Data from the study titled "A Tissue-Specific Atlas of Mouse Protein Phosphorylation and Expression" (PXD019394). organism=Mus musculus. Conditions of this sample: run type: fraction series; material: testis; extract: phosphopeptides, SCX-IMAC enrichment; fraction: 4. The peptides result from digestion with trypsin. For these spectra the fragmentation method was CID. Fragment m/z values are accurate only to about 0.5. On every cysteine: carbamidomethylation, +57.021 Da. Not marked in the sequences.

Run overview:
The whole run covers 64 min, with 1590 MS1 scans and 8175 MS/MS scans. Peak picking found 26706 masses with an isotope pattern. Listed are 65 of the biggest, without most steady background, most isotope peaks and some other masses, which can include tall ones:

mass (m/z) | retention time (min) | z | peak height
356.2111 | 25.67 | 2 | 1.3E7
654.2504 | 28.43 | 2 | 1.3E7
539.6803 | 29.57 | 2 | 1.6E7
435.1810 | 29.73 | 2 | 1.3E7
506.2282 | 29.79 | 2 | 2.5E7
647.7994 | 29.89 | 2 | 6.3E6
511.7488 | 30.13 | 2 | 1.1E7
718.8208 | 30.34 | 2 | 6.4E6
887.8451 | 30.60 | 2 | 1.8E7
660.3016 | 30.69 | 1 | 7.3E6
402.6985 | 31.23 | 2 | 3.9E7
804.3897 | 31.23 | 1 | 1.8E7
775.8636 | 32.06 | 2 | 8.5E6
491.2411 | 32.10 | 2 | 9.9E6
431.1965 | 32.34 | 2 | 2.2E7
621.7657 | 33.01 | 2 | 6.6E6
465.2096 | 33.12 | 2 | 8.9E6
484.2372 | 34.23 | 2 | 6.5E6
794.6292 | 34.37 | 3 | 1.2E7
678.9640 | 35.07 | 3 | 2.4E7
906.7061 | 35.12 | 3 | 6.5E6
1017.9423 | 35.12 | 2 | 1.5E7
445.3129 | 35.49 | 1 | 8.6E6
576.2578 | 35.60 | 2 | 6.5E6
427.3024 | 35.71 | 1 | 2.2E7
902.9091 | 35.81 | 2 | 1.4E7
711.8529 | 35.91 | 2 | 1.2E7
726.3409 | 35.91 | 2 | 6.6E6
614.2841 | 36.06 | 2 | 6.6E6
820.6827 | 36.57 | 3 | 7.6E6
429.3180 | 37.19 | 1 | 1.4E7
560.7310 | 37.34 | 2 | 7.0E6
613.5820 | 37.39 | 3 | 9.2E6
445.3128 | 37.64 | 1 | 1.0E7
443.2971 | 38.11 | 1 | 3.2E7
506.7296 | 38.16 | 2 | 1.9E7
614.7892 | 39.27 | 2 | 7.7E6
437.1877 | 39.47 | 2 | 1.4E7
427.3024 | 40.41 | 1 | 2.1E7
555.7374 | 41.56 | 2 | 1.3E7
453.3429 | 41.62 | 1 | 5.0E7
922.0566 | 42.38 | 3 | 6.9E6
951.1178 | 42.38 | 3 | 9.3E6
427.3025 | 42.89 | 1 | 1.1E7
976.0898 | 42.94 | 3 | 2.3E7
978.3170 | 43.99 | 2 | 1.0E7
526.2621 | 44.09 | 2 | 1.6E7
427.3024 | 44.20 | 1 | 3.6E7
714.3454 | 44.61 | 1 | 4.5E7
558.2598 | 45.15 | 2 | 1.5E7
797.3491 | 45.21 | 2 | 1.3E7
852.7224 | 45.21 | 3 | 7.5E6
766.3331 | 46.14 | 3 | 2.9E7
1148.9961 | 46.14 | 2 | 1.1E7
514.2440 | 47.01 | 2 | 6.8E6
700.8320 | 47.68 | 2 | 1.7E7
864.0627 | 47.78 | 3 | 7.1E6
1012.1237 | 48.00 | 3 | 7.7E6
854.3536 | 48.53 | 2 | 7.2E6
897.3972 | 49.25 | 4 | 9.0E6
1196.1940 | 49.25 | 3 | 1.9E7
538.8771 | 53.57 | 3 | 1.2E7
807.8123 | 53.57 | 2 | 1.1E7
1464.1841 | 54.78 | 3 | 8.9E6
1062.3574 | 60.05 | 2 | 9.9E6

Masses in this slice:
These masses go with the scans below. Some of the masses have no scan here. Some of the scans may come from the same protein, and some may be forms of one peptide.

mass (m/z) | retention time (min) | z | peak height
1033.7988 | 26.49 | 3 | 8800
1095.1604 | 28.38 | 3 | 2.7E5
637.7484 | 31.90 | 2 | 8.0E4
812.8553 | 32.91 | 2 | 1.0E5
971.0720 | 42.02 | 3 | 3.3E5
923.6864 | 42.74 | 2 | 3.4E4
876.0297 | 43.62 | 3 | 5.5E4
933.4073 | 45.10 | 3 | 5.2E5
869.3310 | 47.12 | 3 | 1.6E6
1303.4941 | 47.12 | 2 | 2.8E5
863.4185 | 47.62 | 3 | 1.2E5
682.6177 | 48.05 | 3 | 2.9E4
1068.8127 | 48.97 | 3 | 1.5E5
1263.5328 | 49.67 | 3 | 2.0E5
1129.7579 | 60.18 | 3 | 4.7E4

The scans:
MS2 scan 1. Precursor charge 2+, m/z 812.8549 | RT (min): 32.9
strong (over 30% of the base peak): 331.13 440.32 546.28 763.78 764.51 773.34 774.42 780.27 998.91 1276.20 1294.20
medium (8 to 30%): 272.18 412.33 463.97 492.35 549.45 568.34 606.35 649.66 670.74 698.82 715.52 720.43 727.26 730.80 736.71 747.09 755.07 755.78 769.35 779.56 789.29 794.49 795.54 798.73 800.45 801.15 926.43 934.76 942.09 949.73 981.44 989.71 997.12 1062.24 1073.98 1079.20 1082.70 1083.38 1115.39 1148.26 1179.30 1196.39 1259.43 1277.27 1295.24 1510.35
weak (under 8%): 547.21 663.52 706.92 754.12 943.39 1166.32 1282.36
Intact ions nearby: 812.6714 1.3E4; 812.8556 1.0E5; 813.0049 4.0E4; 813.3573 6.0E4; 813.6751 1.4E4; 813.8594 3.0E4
Labelled peaks:
331.13	y3
546.28	y5
547.21	y5 13C
698.82	y12^2+
754.12	b7-H3PO4
763.78	precursor-H3PO4^2+
773.34	y7
981.44	b9-H3PO4
1062.24	b9-NH3
1079.20	b9
1115.39	y10
1148.26	b10-H2O
1166.32	b10
1196.39	b11-H3PO4
1282.36	y11
1294.20	b11
1295.24	b11 13C
Peptide candidates:
* LDNS[+79.9663]PNMNISQPSK: 99%
Protein: Nuclear receptor coactivator 3 (Ncoa3, O09000)

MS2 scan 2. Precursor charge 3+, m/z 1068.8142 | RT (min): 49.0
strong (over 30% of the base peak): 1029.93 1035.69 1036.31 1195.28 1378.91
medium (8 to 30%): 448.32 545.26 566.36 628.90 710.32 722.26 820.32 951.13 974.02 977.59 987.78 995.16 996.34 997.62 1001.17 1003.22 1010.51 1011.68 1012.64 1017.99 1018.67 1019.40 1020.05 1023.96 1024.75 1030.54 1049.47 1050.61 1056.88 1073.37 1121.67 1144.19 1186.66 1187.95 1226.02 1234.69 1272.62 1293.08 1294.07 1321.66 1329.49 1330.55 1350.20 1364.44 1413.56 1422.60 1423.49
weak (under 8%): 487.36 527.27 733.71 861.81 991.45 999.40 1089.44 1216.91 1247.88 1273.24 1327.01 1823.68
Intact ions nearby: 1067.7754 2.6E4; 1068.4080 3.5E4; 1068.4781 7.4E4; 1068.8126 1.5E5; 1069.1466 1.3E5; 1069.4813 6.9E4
Labelled peaks:
487.36	b6-H2O
566.36	y5
628.90	y11^2+
820.32	y7
977.59	y29^3+
991.45	y10-H3PO4
1035.69	precursor-H3PO4^3+
1049.47	b12
1089.44	y10
1121.67	y21^2+
1195.28	y22^2+
1272.62	y25-H3PO4^2+
1293.08	y24^2+
1321.66	y25^2+
1350.20	y26^2+
1378.91	y27^2+
1422.60	y28^2+
Peptide candidates:
* ADSSSGGGPVFSSTGILEQGLS[+79.9663]PGDSS[+79.9663]PPKPK at M+1: 65%
* ADSSSGGGPVFSSTGILEQGLS[+79.9663]PGDS[+79.9663]SPPKPK at M+1: 10%
* ADSSSGGGPVFSS[+79.9663]TGILEQGLSPGDSS[+79.9663]PPKPK at M+1: 10%
The peaks do not settle the modification site.
Protein: Rho GTPase-activating protein 17 (Arhgap17, Q3UIA2), if the peptide is right

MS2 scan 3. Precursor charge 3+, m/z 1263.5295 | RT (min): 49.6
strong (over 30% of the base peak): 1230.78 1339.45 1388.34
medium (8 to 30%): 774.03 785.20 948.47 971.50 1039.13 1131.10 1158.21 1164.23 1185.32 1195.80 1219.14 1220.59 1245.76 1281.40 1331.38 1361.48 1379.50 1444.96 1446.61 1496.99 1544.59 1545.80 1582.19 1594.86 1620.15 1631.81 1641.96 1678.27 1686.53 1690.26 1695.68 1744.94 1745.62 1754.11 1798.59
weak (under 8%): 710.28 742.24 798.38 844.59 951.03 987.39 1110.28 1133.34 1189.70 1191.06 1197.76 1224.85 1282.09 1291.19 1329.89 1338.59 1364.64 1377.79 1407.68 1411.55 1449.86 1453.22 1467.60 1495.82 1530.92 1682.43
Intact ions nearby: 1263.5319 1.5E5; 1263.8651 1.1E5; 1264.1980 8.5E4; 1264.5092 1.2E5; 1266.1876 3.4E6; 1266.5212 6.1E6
Labelled peaks:
785.20	y7
971.50	y9
1039.13	b20-H3PO4^2+
1189.70	b12-H2O
1230.78	precursor-H3PO4^3+
1281.40	b24-H3PO4^2+
1282.09	y23-H2O^2+
1339.45	y24^2+
1388.34	y25^2+
1444.96	y26^2+
1446.61	y14
1453.22	b28-H3PO4^2+
1495.82	y28-H3PO4^2+
1496.99	b29-H3PO4^2+
1544.59	y28^2+
1682.43	y16-H3PO4
1690.26	b32^2+
1695.68	y31^2+ or y32-H3PO4^2+
1744.94	y32^2+
Peptide candidates:
* EAVVEGDSILPPLRTEATES[+79.9663]S[+79.9663]DSDTGDASDSSYAR at M+1: 10%
* EAVVEGDSILPPLRT[+79.9663]EATESS[+79.9663]DSDTGDASDSSYAR at M+1: 10%
* EAVVEGDSILPPLRTEAT[+79.9663]ESS[+79.9663]DSDTGDASDSSYAR at M+1: 10%
* EAVVEGDSILPPLRT[+79.9663]EATES[+79.9663]SDSDTGDASDSSYAR at M+1: 10%
The peaks do not settle the modification site.
Protein: Zinc finger CCCH-type with G patch domain-containing protein (Zgpat, Q8VDM1), if the peptide is right

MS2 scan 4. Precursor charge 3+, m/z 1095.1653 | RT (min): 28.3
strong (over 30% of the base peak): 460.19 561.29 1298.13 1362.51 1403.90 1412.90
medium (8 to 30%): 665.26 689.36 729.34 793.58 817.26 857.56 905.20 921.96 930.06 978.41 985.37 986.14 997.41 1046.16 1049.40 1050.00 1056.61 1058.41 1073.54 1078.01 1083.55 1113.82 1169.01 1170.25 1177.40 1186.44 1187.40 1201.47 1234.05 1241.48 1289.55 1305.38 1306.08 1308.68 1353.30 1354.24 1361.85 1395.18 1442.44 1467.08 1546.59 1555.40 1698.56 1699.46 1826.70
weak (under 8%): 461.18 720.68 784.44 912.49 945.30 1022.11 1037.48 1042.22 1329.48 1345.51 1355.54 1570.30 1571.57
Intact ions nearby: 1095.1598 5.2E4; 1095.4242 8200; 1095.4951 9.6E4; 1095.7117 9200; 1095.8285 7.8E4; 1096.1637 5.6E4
Labelled peaks:
460.19	y4
461.18	y4 13C
561.29	y5
665.26	y11^2+
689.36	y6
729.34	y12^2+
793.58	y13^2+
817.26	y7
857.56	y14^2+
945.30	y8
978.41	b16^2+
985.37	y16^2+
1042.22	b17^2+
1049.40	y17^2+
1058.41	b9
1073.54	y9
1113.82	y18^2+
1170.25	b19^2+
1177.40	y19^2+
1186.44	b10
1187.40	b10 13C
1201.47	y10
1234.05	b20^2+
1241.48	y20^2+
1298.13	b21^2+
1305.38	y21^2+
1329.48	y11
1353.30	b22-H2O^2+
1362.51	b22^2+
1403.90	b23-H2O^2+
1412.90	b23^2+
1442.44	b12
1467.08	y24^2+
1555.40	b26^2+
1698.56	b14
1699.46	b14 13C
1826.70	b15
Peptide candidates:
* SPS[+79.9663]PPQQQQQQQQQQQQQQQQQTPGMR: 75%
* S[+79.9663]PSPPQQQQQQQQQQQQQQQQQTPGMR: 15%
The peaks do not settle the modification site.
Protein: Rho GTPase-activating protein 17 (Arhgap17, Q3UIA2)

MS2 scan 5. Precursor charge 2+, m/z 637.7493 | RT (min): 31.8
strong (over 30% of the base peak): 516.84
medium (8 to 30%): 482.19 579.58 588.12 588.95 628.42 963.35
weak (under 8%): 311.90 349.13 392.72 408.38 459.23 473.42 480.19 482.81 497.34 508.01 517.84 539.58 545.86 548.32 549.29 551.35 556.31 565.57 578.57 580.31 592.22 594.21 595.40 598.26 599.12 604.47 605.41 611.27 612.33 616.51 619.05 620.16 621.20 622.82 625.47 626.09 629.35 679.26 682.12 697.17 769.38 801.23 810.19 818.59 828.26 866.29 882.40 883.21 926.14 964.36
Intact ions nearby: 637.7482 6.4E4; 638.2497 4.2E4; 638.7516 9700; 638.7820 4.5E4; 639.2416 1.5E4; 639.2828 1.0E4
Labelled peaks:
311.90	b3
349.13	y3
480.19	y4
482.19	y9^2+
516.84	y10-H3PO4^2+
588.95	precursor-H3PO4^2+
611.27	y5
612.33	y5 13C
628.42	precursor-H2O^2+
682.12	y6
697.17	b8-H3PO4
769.38	y7
828.26	b9-H3PO4
963.35	y9
964.36	y9 13C
Peptide candidates:
* GSS[+79.9663]PPSAMMSSR: 98%
Protein: Nuclear receptor coactivator 3 (Ncoa3, O09000)

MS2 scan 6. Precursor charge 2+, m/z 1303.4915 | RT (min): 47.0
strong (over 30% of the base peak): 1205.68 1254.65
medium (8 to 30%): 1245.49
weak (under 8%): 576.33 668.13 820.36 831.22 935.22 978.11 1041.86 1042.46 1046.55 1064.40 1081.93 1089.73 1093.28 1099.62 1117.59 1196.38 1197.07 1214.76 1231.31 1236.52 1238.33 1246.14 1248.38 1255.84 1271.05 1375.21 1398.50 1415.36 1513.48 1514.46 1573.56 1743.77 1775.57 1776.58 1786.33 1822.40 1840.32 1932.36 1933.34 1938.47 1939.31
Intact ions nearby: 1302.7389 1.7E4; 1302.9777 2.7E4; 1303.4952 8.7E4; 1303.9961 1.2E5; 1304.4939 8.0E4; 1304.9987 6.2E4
Labelled peaks:
820.36	y7
935.22	y8
1041.86	y17-H3PO4^2+
1093.28	b8
1099.62	y18-H3PO4^2+
1231.31	y10
1248.38	y11-H3PO4
1254.65	precursor-H3PO4^2+
1375.21	b10
1415.36	y12-H3PO4
1513.48	y12
1514.46	y12 13C
1786.33	b13
1840.32	y15-H3PO4
1932.36	b15-H3PO4
1933.34	b15-H3PO4 13C
1938.47	y15
1939.31	y15 13C
Peptide candidates:
* FYDEIYFDS[+79.9663]DS[+79.9663]EDEDKTVTK: 99%
Protein: E2F-associated phosphoprotein (Eapp, Q5BU09)

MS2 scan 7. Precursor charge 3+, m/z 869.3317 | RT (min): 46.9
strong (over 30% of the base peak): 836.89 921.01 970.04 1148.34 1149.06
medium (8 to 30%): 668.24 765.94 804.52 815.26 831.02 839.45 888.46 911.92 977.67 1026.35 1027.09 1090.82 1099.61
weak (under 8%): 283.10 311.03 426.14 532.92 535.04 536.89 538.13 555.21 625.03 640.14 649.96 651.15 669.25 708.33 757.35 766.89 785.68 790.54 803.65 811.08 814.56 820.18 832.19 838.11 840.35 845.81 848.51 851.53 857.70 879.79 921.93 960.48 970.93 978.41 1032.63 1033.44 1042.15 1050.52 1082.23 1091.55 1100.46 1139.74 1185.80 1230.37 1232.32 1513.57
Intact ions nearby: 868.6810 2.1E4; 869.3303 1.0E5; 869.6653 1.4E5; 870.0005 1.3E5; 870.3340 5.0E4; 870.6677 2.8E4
Labelled peaks:
283.10	a2
311.03	b2
426.14	b3
532.92	y9^2+
555.21	b4
625.03	y11-H3PO4^2+
668.24	b5
669.25	b5 13C
708.33	y12-H3PO4^2+
757.35	y12^2+
765.94	y13-H3PO4^2+ or y18^3+
815.26	y13^2+
831.02	b6
832.19	b6 13C
836.89	precursor-H3PO4^3+
839.45	y14-H3PO4^2+
888.46	y14^2+
921.01	y15-H3PO4^2+
970.04	y15^2+
977.67	y16-H3PO4^2+
978.41	b7
1026.35	y16^2+
1042.15	y17-H3PO4^2+
1090.82	y17^2+
1099.61	y18-H3PO4^2+
1148.34	y18^2+
1513.57	y12
Peptide candidates:
* FYDEIYFDS[+79.9663]DS[+79.9663]EDEDKTVTK: 55%
* FYDEIYFDS[+79.9663]DSEDEDKTVT[+79.9663]K: 20%
* FYDEIYFDS[+79.9663]DSEDEDKT[+79.9663]VTK: 10%
The peaks do not settle the modification site.
Protein: E2F-associated phosphoprotein (Eapp, Q5BU09)

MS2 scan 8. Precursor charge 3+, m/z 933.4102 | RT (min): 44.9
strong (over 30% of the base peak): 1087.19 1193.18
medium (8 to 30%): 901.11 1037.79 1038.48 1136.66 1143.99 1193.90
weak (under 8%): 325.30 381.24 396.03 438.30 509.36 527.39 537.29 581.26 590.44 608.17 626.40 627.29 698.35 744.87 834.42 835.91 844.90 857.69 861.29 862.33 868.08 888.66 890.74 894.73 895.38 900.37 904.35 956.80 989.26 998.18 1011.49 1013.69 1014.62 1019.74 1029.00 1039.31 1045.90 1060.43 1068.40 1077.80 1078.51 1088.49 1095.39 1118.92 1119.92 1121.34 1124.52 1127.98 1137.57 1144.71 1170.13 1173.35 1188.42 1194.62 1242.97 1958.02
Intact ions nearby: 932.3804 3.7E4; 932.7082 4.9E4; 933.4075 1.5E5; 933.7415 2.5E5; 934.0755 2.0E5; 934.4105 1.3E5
Labelled peaks:
509.36	b6-H2O
527.39	b6
626.40	b7
627.29	b7 13C
901.11	precursor-H3PO4^3+
956.80	y17^2+
989.26	y18-H3PO4^2+
1037.79	y19-H3PO4^2+
1038.48	y18^2+
1087.19	y19^2+
1136.66	y20^2+
1143.99	y21-H3PO4^2+
1193.18	y21^2+
1193.90	y22-H3PO4^2+
1242.97	y22^2+
Peptide candidates:
* VGASVLVPYGAES[+79.9663]S[+79.9663]EESDEESKGLAK: 35%
* VGASVLVPYGAES[+79.9663]SEES[+79.9663]DEESKGLAK: 25%
* VGASVLVPYGAES[+79.9663]SEESDEES[+79.9663]KGLAK: 15%
* VGASVLVPYGAESS[+79.9663]EES[+79.9663]DEESKGLAK: 5%
The peaks do not settle the modification site.
Protein: Ubiquitin carboxyl-terminal hydrolase 42 (Usp42, B2RQC2), if the peptide is right

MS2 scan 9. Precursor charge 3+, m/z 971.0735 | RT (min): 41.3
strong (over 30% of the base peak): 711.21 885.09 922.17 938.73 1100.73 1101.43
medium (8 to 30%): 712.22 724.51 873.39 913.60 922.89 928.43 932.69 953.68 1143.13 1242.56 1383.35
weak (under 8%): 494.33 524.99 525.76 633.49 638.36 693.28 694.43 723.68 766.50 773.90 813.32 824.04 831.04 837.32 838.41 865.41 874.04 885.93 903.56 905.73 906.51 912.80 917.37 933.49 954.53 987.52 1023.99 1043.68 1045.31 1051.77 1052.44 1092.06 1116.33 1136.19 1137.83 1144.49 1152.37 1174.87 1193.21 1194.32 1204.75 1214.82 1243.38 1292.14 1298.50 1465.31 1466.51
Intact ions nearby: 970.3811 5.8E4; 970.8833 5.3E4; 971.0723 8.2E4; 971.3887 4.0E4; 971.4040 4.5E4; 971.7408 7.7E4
Labelled peaks:
693.28	b7-H2O
694.43	b7-H2O 13C
711.21	b7
712.22	b7 13C
724.51	b14-H2O^2+
865.41	b9
873.39	y8-NH3
885.09	y15^2+
913.60	b17-H3PO4^2+
938.73	precursor-H3PO4^3+
953.68	b17-H2O^2+
987.52	y9
1023.99	y17^2+
1045.31	b11-H3PO4
1101.43	y19^2+
1143.13	b11
1242.56	y22^2+ or b22^2+
1383.35	b25^2+
Peptide candidates:
* LGEQGPEPGPT[+79.9663]PPQT[+79.9663]PT[+79.9663]PPST[+79.9663]PPLAK: 45%
* LGEQGPEPGPT[+79.9663]PPQT[+79.9663]PT[+79.9663]PPS[+79.9663]TPPLAK: 20%
* LGEQGPEPGPT[+79.9663]PPQT[+79.9663]PTPPS[+79.9663]T[+79.9663]PPLAK: 20%
The peaks do not settle the modification site.
Protein: Rho GTPase-activating protein 17 (Arhgap17, Q3UIA2)

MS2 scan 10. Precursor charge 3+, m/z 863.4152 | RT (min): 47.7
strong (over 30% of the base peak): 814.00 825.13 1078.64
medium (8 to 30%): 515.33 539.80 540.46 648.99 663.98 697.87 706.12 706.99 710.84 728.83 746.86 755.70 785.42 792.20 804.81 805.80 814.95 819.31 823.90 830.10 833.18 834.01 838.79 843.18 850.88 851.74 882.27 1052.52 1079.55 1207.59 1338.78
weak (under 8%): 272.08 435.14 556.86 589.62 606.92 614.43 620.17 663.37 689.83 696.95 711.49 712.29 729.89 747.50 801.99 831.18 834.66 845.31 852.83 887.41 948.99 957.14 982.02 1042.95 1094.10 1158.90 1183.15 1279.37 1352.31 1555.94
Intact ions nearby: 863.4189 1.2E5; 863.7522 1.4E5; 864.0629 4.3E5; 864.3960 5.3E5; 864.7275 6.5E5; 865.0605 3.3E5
Labelled peaks:
515.33	y4
539.80	y10^2+
620.17	b12^2+
663.37	b14-H3PO4^2+
706.99	b15-H3PO4^2+
710.84	y14^2+
712.29	b14^2+
746.86	b15-H2O^2+
755.70	b15^2+ or b16-H3PO4^2+
804.81	b16^2+
823.90	b17-H2O^2+
833.18	b17^2+
843.18	b8-NH3
948.99	y19^2+
957.14	b9
1052.52	b22-H3PO4^2+
1078.64	y10
1079.55	y10 13C
1158.90	b24-H3PO4^2+
1207.59	b24^2+
Peptide candidates:
* GS[+79.9663]GRSS[+79.9663]PAPNPALASPGPAQLQLVR: 50%
* GSGRS[+79.9663]S[+79.9663]PAPNPALASPGPAQLQLVR: 40%
* GS[+79.9663]GRS[+79.9663]SPAPNPALASPGPAQLQLVR: 10%
The peaks do not settle the modification site.
Protein: KN motif and ankyrin repeat domain-containing protein 3 (Kank3, Q9Z1P7)

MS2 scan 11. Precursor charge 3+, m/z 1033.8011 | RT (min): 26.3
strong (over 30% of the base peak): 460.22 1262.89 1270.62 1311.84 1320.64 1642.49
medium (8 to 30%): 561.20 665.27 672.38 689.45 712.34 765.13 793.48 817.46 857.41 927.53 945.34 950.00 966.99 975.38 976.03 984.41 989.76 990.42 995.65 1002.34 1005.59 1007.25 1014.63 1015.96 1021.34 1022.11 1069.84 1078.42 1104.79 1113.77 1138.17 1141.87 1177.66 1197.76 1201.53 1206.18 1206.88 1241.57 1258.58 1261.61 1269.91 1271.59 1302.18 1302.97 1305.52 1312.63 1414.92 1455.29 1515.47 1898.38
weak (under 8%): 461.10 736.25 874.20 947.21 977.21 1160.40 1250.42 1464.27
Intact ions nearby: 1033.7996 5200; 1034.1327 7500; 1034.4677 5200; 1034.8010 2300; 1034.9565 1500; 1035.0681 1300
Labelled peaks:
460.22	y4
461.10	y4 13C
561.20	y5
665.27	y11^2+
689.45	y6
793.48	y13^2+
817.46	y7
857.41	y14^2+
874.20	b7
945.34	y8
950.00	b15^2+
984.41	b8-H2O
1002.34	b8
1078.42	b17^2+
1113.77	y18^2+
1141.87	b18^2+
1160.40	b10-H3PO4
1177.66	y19^2+
1201.53	y10
1206.18	b19^2+
1241.57	y20^2+
1258.58	b10
1269.91	b20^2+
1305.52	y21^2+
1311.84	b21-H2O^2+
1320.64	b21^2+
1642.49	b13
Peptide candidates:
* S[+79.9663]PPQQQQQQQQQQQQQQQQQTPGMR: 99%
Protein: Rho GTPase-activating protein 17 (Arhgap17, Q3UIA2)

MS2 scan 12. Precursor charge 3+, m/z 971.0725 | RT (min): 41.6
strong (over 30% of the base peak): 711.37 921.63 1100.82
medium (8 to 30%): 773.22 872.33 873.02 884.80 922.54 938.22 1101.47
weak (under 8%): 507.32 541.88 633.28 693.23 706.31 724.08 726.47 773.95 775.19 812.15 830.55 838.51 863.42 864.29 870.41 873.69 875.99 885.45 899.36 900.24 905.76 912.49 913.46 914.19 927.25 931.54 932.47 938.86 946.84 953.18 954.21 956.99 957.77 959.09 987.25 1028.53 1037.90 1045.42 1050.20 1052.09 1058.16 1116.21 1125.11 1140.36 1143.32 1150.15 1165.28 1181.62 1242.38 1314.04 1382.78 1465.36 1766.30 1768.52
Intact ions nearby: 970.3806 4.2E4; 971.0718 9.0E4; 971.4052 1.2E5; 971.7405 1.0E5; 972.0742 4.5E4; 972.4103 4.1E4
Labelled peaks:
633.28	y11^2+
693.23	b7-H2O
706.31	y6
711.37	b7
863.42	b16-H2O^2+
872.33	b16^2+ or y8-H2O
884.80	y15^2+
938.22	precursor-H3PO4^3+
1045.42	b11-H3PO4
1052.09	y19-H3PO4^2+
1100.82	y19^2+
1143.32	b11
Peptide candidates:
* LGEQGPEPGPT[+79.9663]PPQT[+79.9663]PT[+79.9663]PPST[+79.9663]PPLAK: 45%
* LGEQGPEPGPT[+79.9663]PPQT[+79.9663]PTPPS[+79.9663]T[+79.9663]PPLAK: 30%
The peaks do not settle the modification site.
Protein: Rho GTPase-activating protein 17 (Arhgap17, Q3UIA2), if the peptide is right

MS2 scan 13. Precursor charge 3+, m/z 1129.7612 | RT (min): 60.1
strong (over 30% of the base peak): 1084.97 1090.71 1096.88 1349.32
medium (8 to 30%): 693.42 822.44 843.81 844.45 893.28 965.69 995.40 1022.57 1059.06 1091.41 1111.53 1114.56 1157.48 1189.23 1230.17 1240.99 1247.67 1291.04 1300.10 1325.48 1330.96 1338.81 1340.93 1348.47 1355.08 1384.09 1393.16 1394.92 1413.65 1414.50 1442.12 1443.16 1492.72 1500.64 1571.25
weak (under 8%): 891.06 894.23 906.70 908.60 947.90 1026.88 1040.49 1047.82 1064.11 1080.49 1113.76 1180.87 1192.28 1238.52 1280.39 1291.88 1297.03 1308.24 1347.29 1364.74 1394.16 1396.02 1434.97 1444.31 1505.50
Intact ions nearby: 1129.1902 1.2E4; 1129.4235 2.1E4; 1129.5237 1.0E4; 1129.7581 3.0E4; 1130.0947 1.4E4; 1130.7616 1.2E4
Labelled peaks:
693.42	y6
822.44	y7
843.81	y14^2+
893.28	y8
894.23	y8 13C
908.60	y15^2+
1022.57	y9
1096.88	precursor-H3PO4^3+
1157.48	y19^2+
1192.28	y20-H3PO4^2+
1238.52	b20-H2O^2+
1240.99	y20^2+
1247.67	b20^2+
1300.10	y22-H3PO4^2+
1349.32	y22^2+
1355.08	b23-H3PO4^2+
1364.74	y23-H3PO4^2+
1393.16	y24-H3PO4^2+
1413.65	y23^2+
1442.12	y24^2+
1492.72	y25^2+
Peptide candidates:
* ECLTGESES[+79.9663]SS[+79.9663]EDEFEKEMEAELNSTMK at M+1: 45%
* ECLTGESES[+79.9663]S[+79.9663]SEDEFEKEMEAELNSTMK at M+1: 30%
* ECLTGESESS[+79.9663]S[+79.9663]EDEFEKEMEAELNSTMK at M+1: 15%
The peaks do not settle the modification site.
Protein: E2F-associated phosphoprotein (Eapp, Q5BU09)

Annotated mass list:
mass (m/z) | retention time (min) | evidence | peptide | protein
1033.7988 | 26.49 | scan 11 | S[+79.9663]PPQQQQQQQQQQQQQQQQQTPGMR | Arhgap17
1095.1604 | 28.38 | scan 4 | SPS[+79.9663]PPQQQQQQQQQQQQQQQQQTPGMR (site uncertain) | Arhgap17
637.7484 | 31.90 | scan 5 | GSS[+79.9663]PPSAMMSSR | Ncoa3
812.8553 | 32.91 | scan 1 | LDNS[+79.9663]PNMNISQPSK | Ncoa3
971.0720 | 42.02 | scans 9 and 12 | LGEQGPEPGPT[+79.9663]PPQT[+79.9663]PT[+79.9663]PPST[+79.9663]PPLAK (only a guess) | Arhgap17, if the peptide is right
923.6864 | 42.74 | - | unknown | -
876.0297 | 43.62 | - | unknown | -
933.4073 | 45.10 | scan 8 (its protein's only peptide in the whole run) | VGASVLVPYGAES[+79.9663]S[+79.9663]EESDEESKGLAK (only a guess) | Usp42, if the peptide is right (rests on one peptide)
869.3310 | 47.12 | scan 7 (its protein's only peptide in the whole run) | FYDEIYFDS[+79.9663]DS[+79.9663]EDEDKTVTK (site uncertain) | Eapp (rests on one peptide)
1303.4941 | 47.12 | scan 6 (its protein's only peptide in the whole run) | FYDEIYFDS[+79.9663]DS[+79.9663]EDEDKTVTK | Eapp (rests on one peptide)
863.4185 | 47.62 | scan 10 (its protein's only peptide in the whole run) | GS[+79.9663]GRSS[+79.9663]PAPNPALASPGPAQLQLVR (site uncertain) | Kank3 (rests on one peptide)
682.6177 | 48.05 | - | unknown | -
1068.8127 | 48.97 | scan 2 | ADSSSGGGPVFSSTGILEQGLS[+79.9663]PGDSS[+79.9663]PPKPK at M+1 (uncertain) | Arhgap17, if the peptide is right
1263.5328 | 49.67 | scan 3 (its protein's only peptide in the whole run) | EAVVEGDSILPPLRTEATES[+79.9663]S[+79.9663]DSDTGDASDSSYAR at M+1 (only a guess) | Zgpat, if the peptide is right (rests on one peptide)
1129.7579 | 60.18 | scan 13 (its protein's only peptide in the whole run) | ECLTGESES[+79.9663]SS[+79.9663]EDEFEKEMEAELNSTMK at M+1 (site uncertain) | Eapp (rests on one peptide)

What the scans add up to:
- Scans 1 and 5: 2 peptides of Nuclear receptor coactivator 3 (Ncoa3, O09000). These scans cover residues 541-554 and 1302-1313 of its 1398 residues.
- Scans 4, 9 and 11: 3 peptides of Rho GTPase-activating protein 17 (Arhgap17, Q3UIA2). These scans cover residues 669-695 and 720-745 of its 846 residues. Scans 2 and 12 may belong here too.
- Scans 6, 7 and 13: 2 peptides of E2F-associated phosphoprotein (Eapp, Q5BU09). These scans cover residues 47-74 and 101-120 of its 281 residues.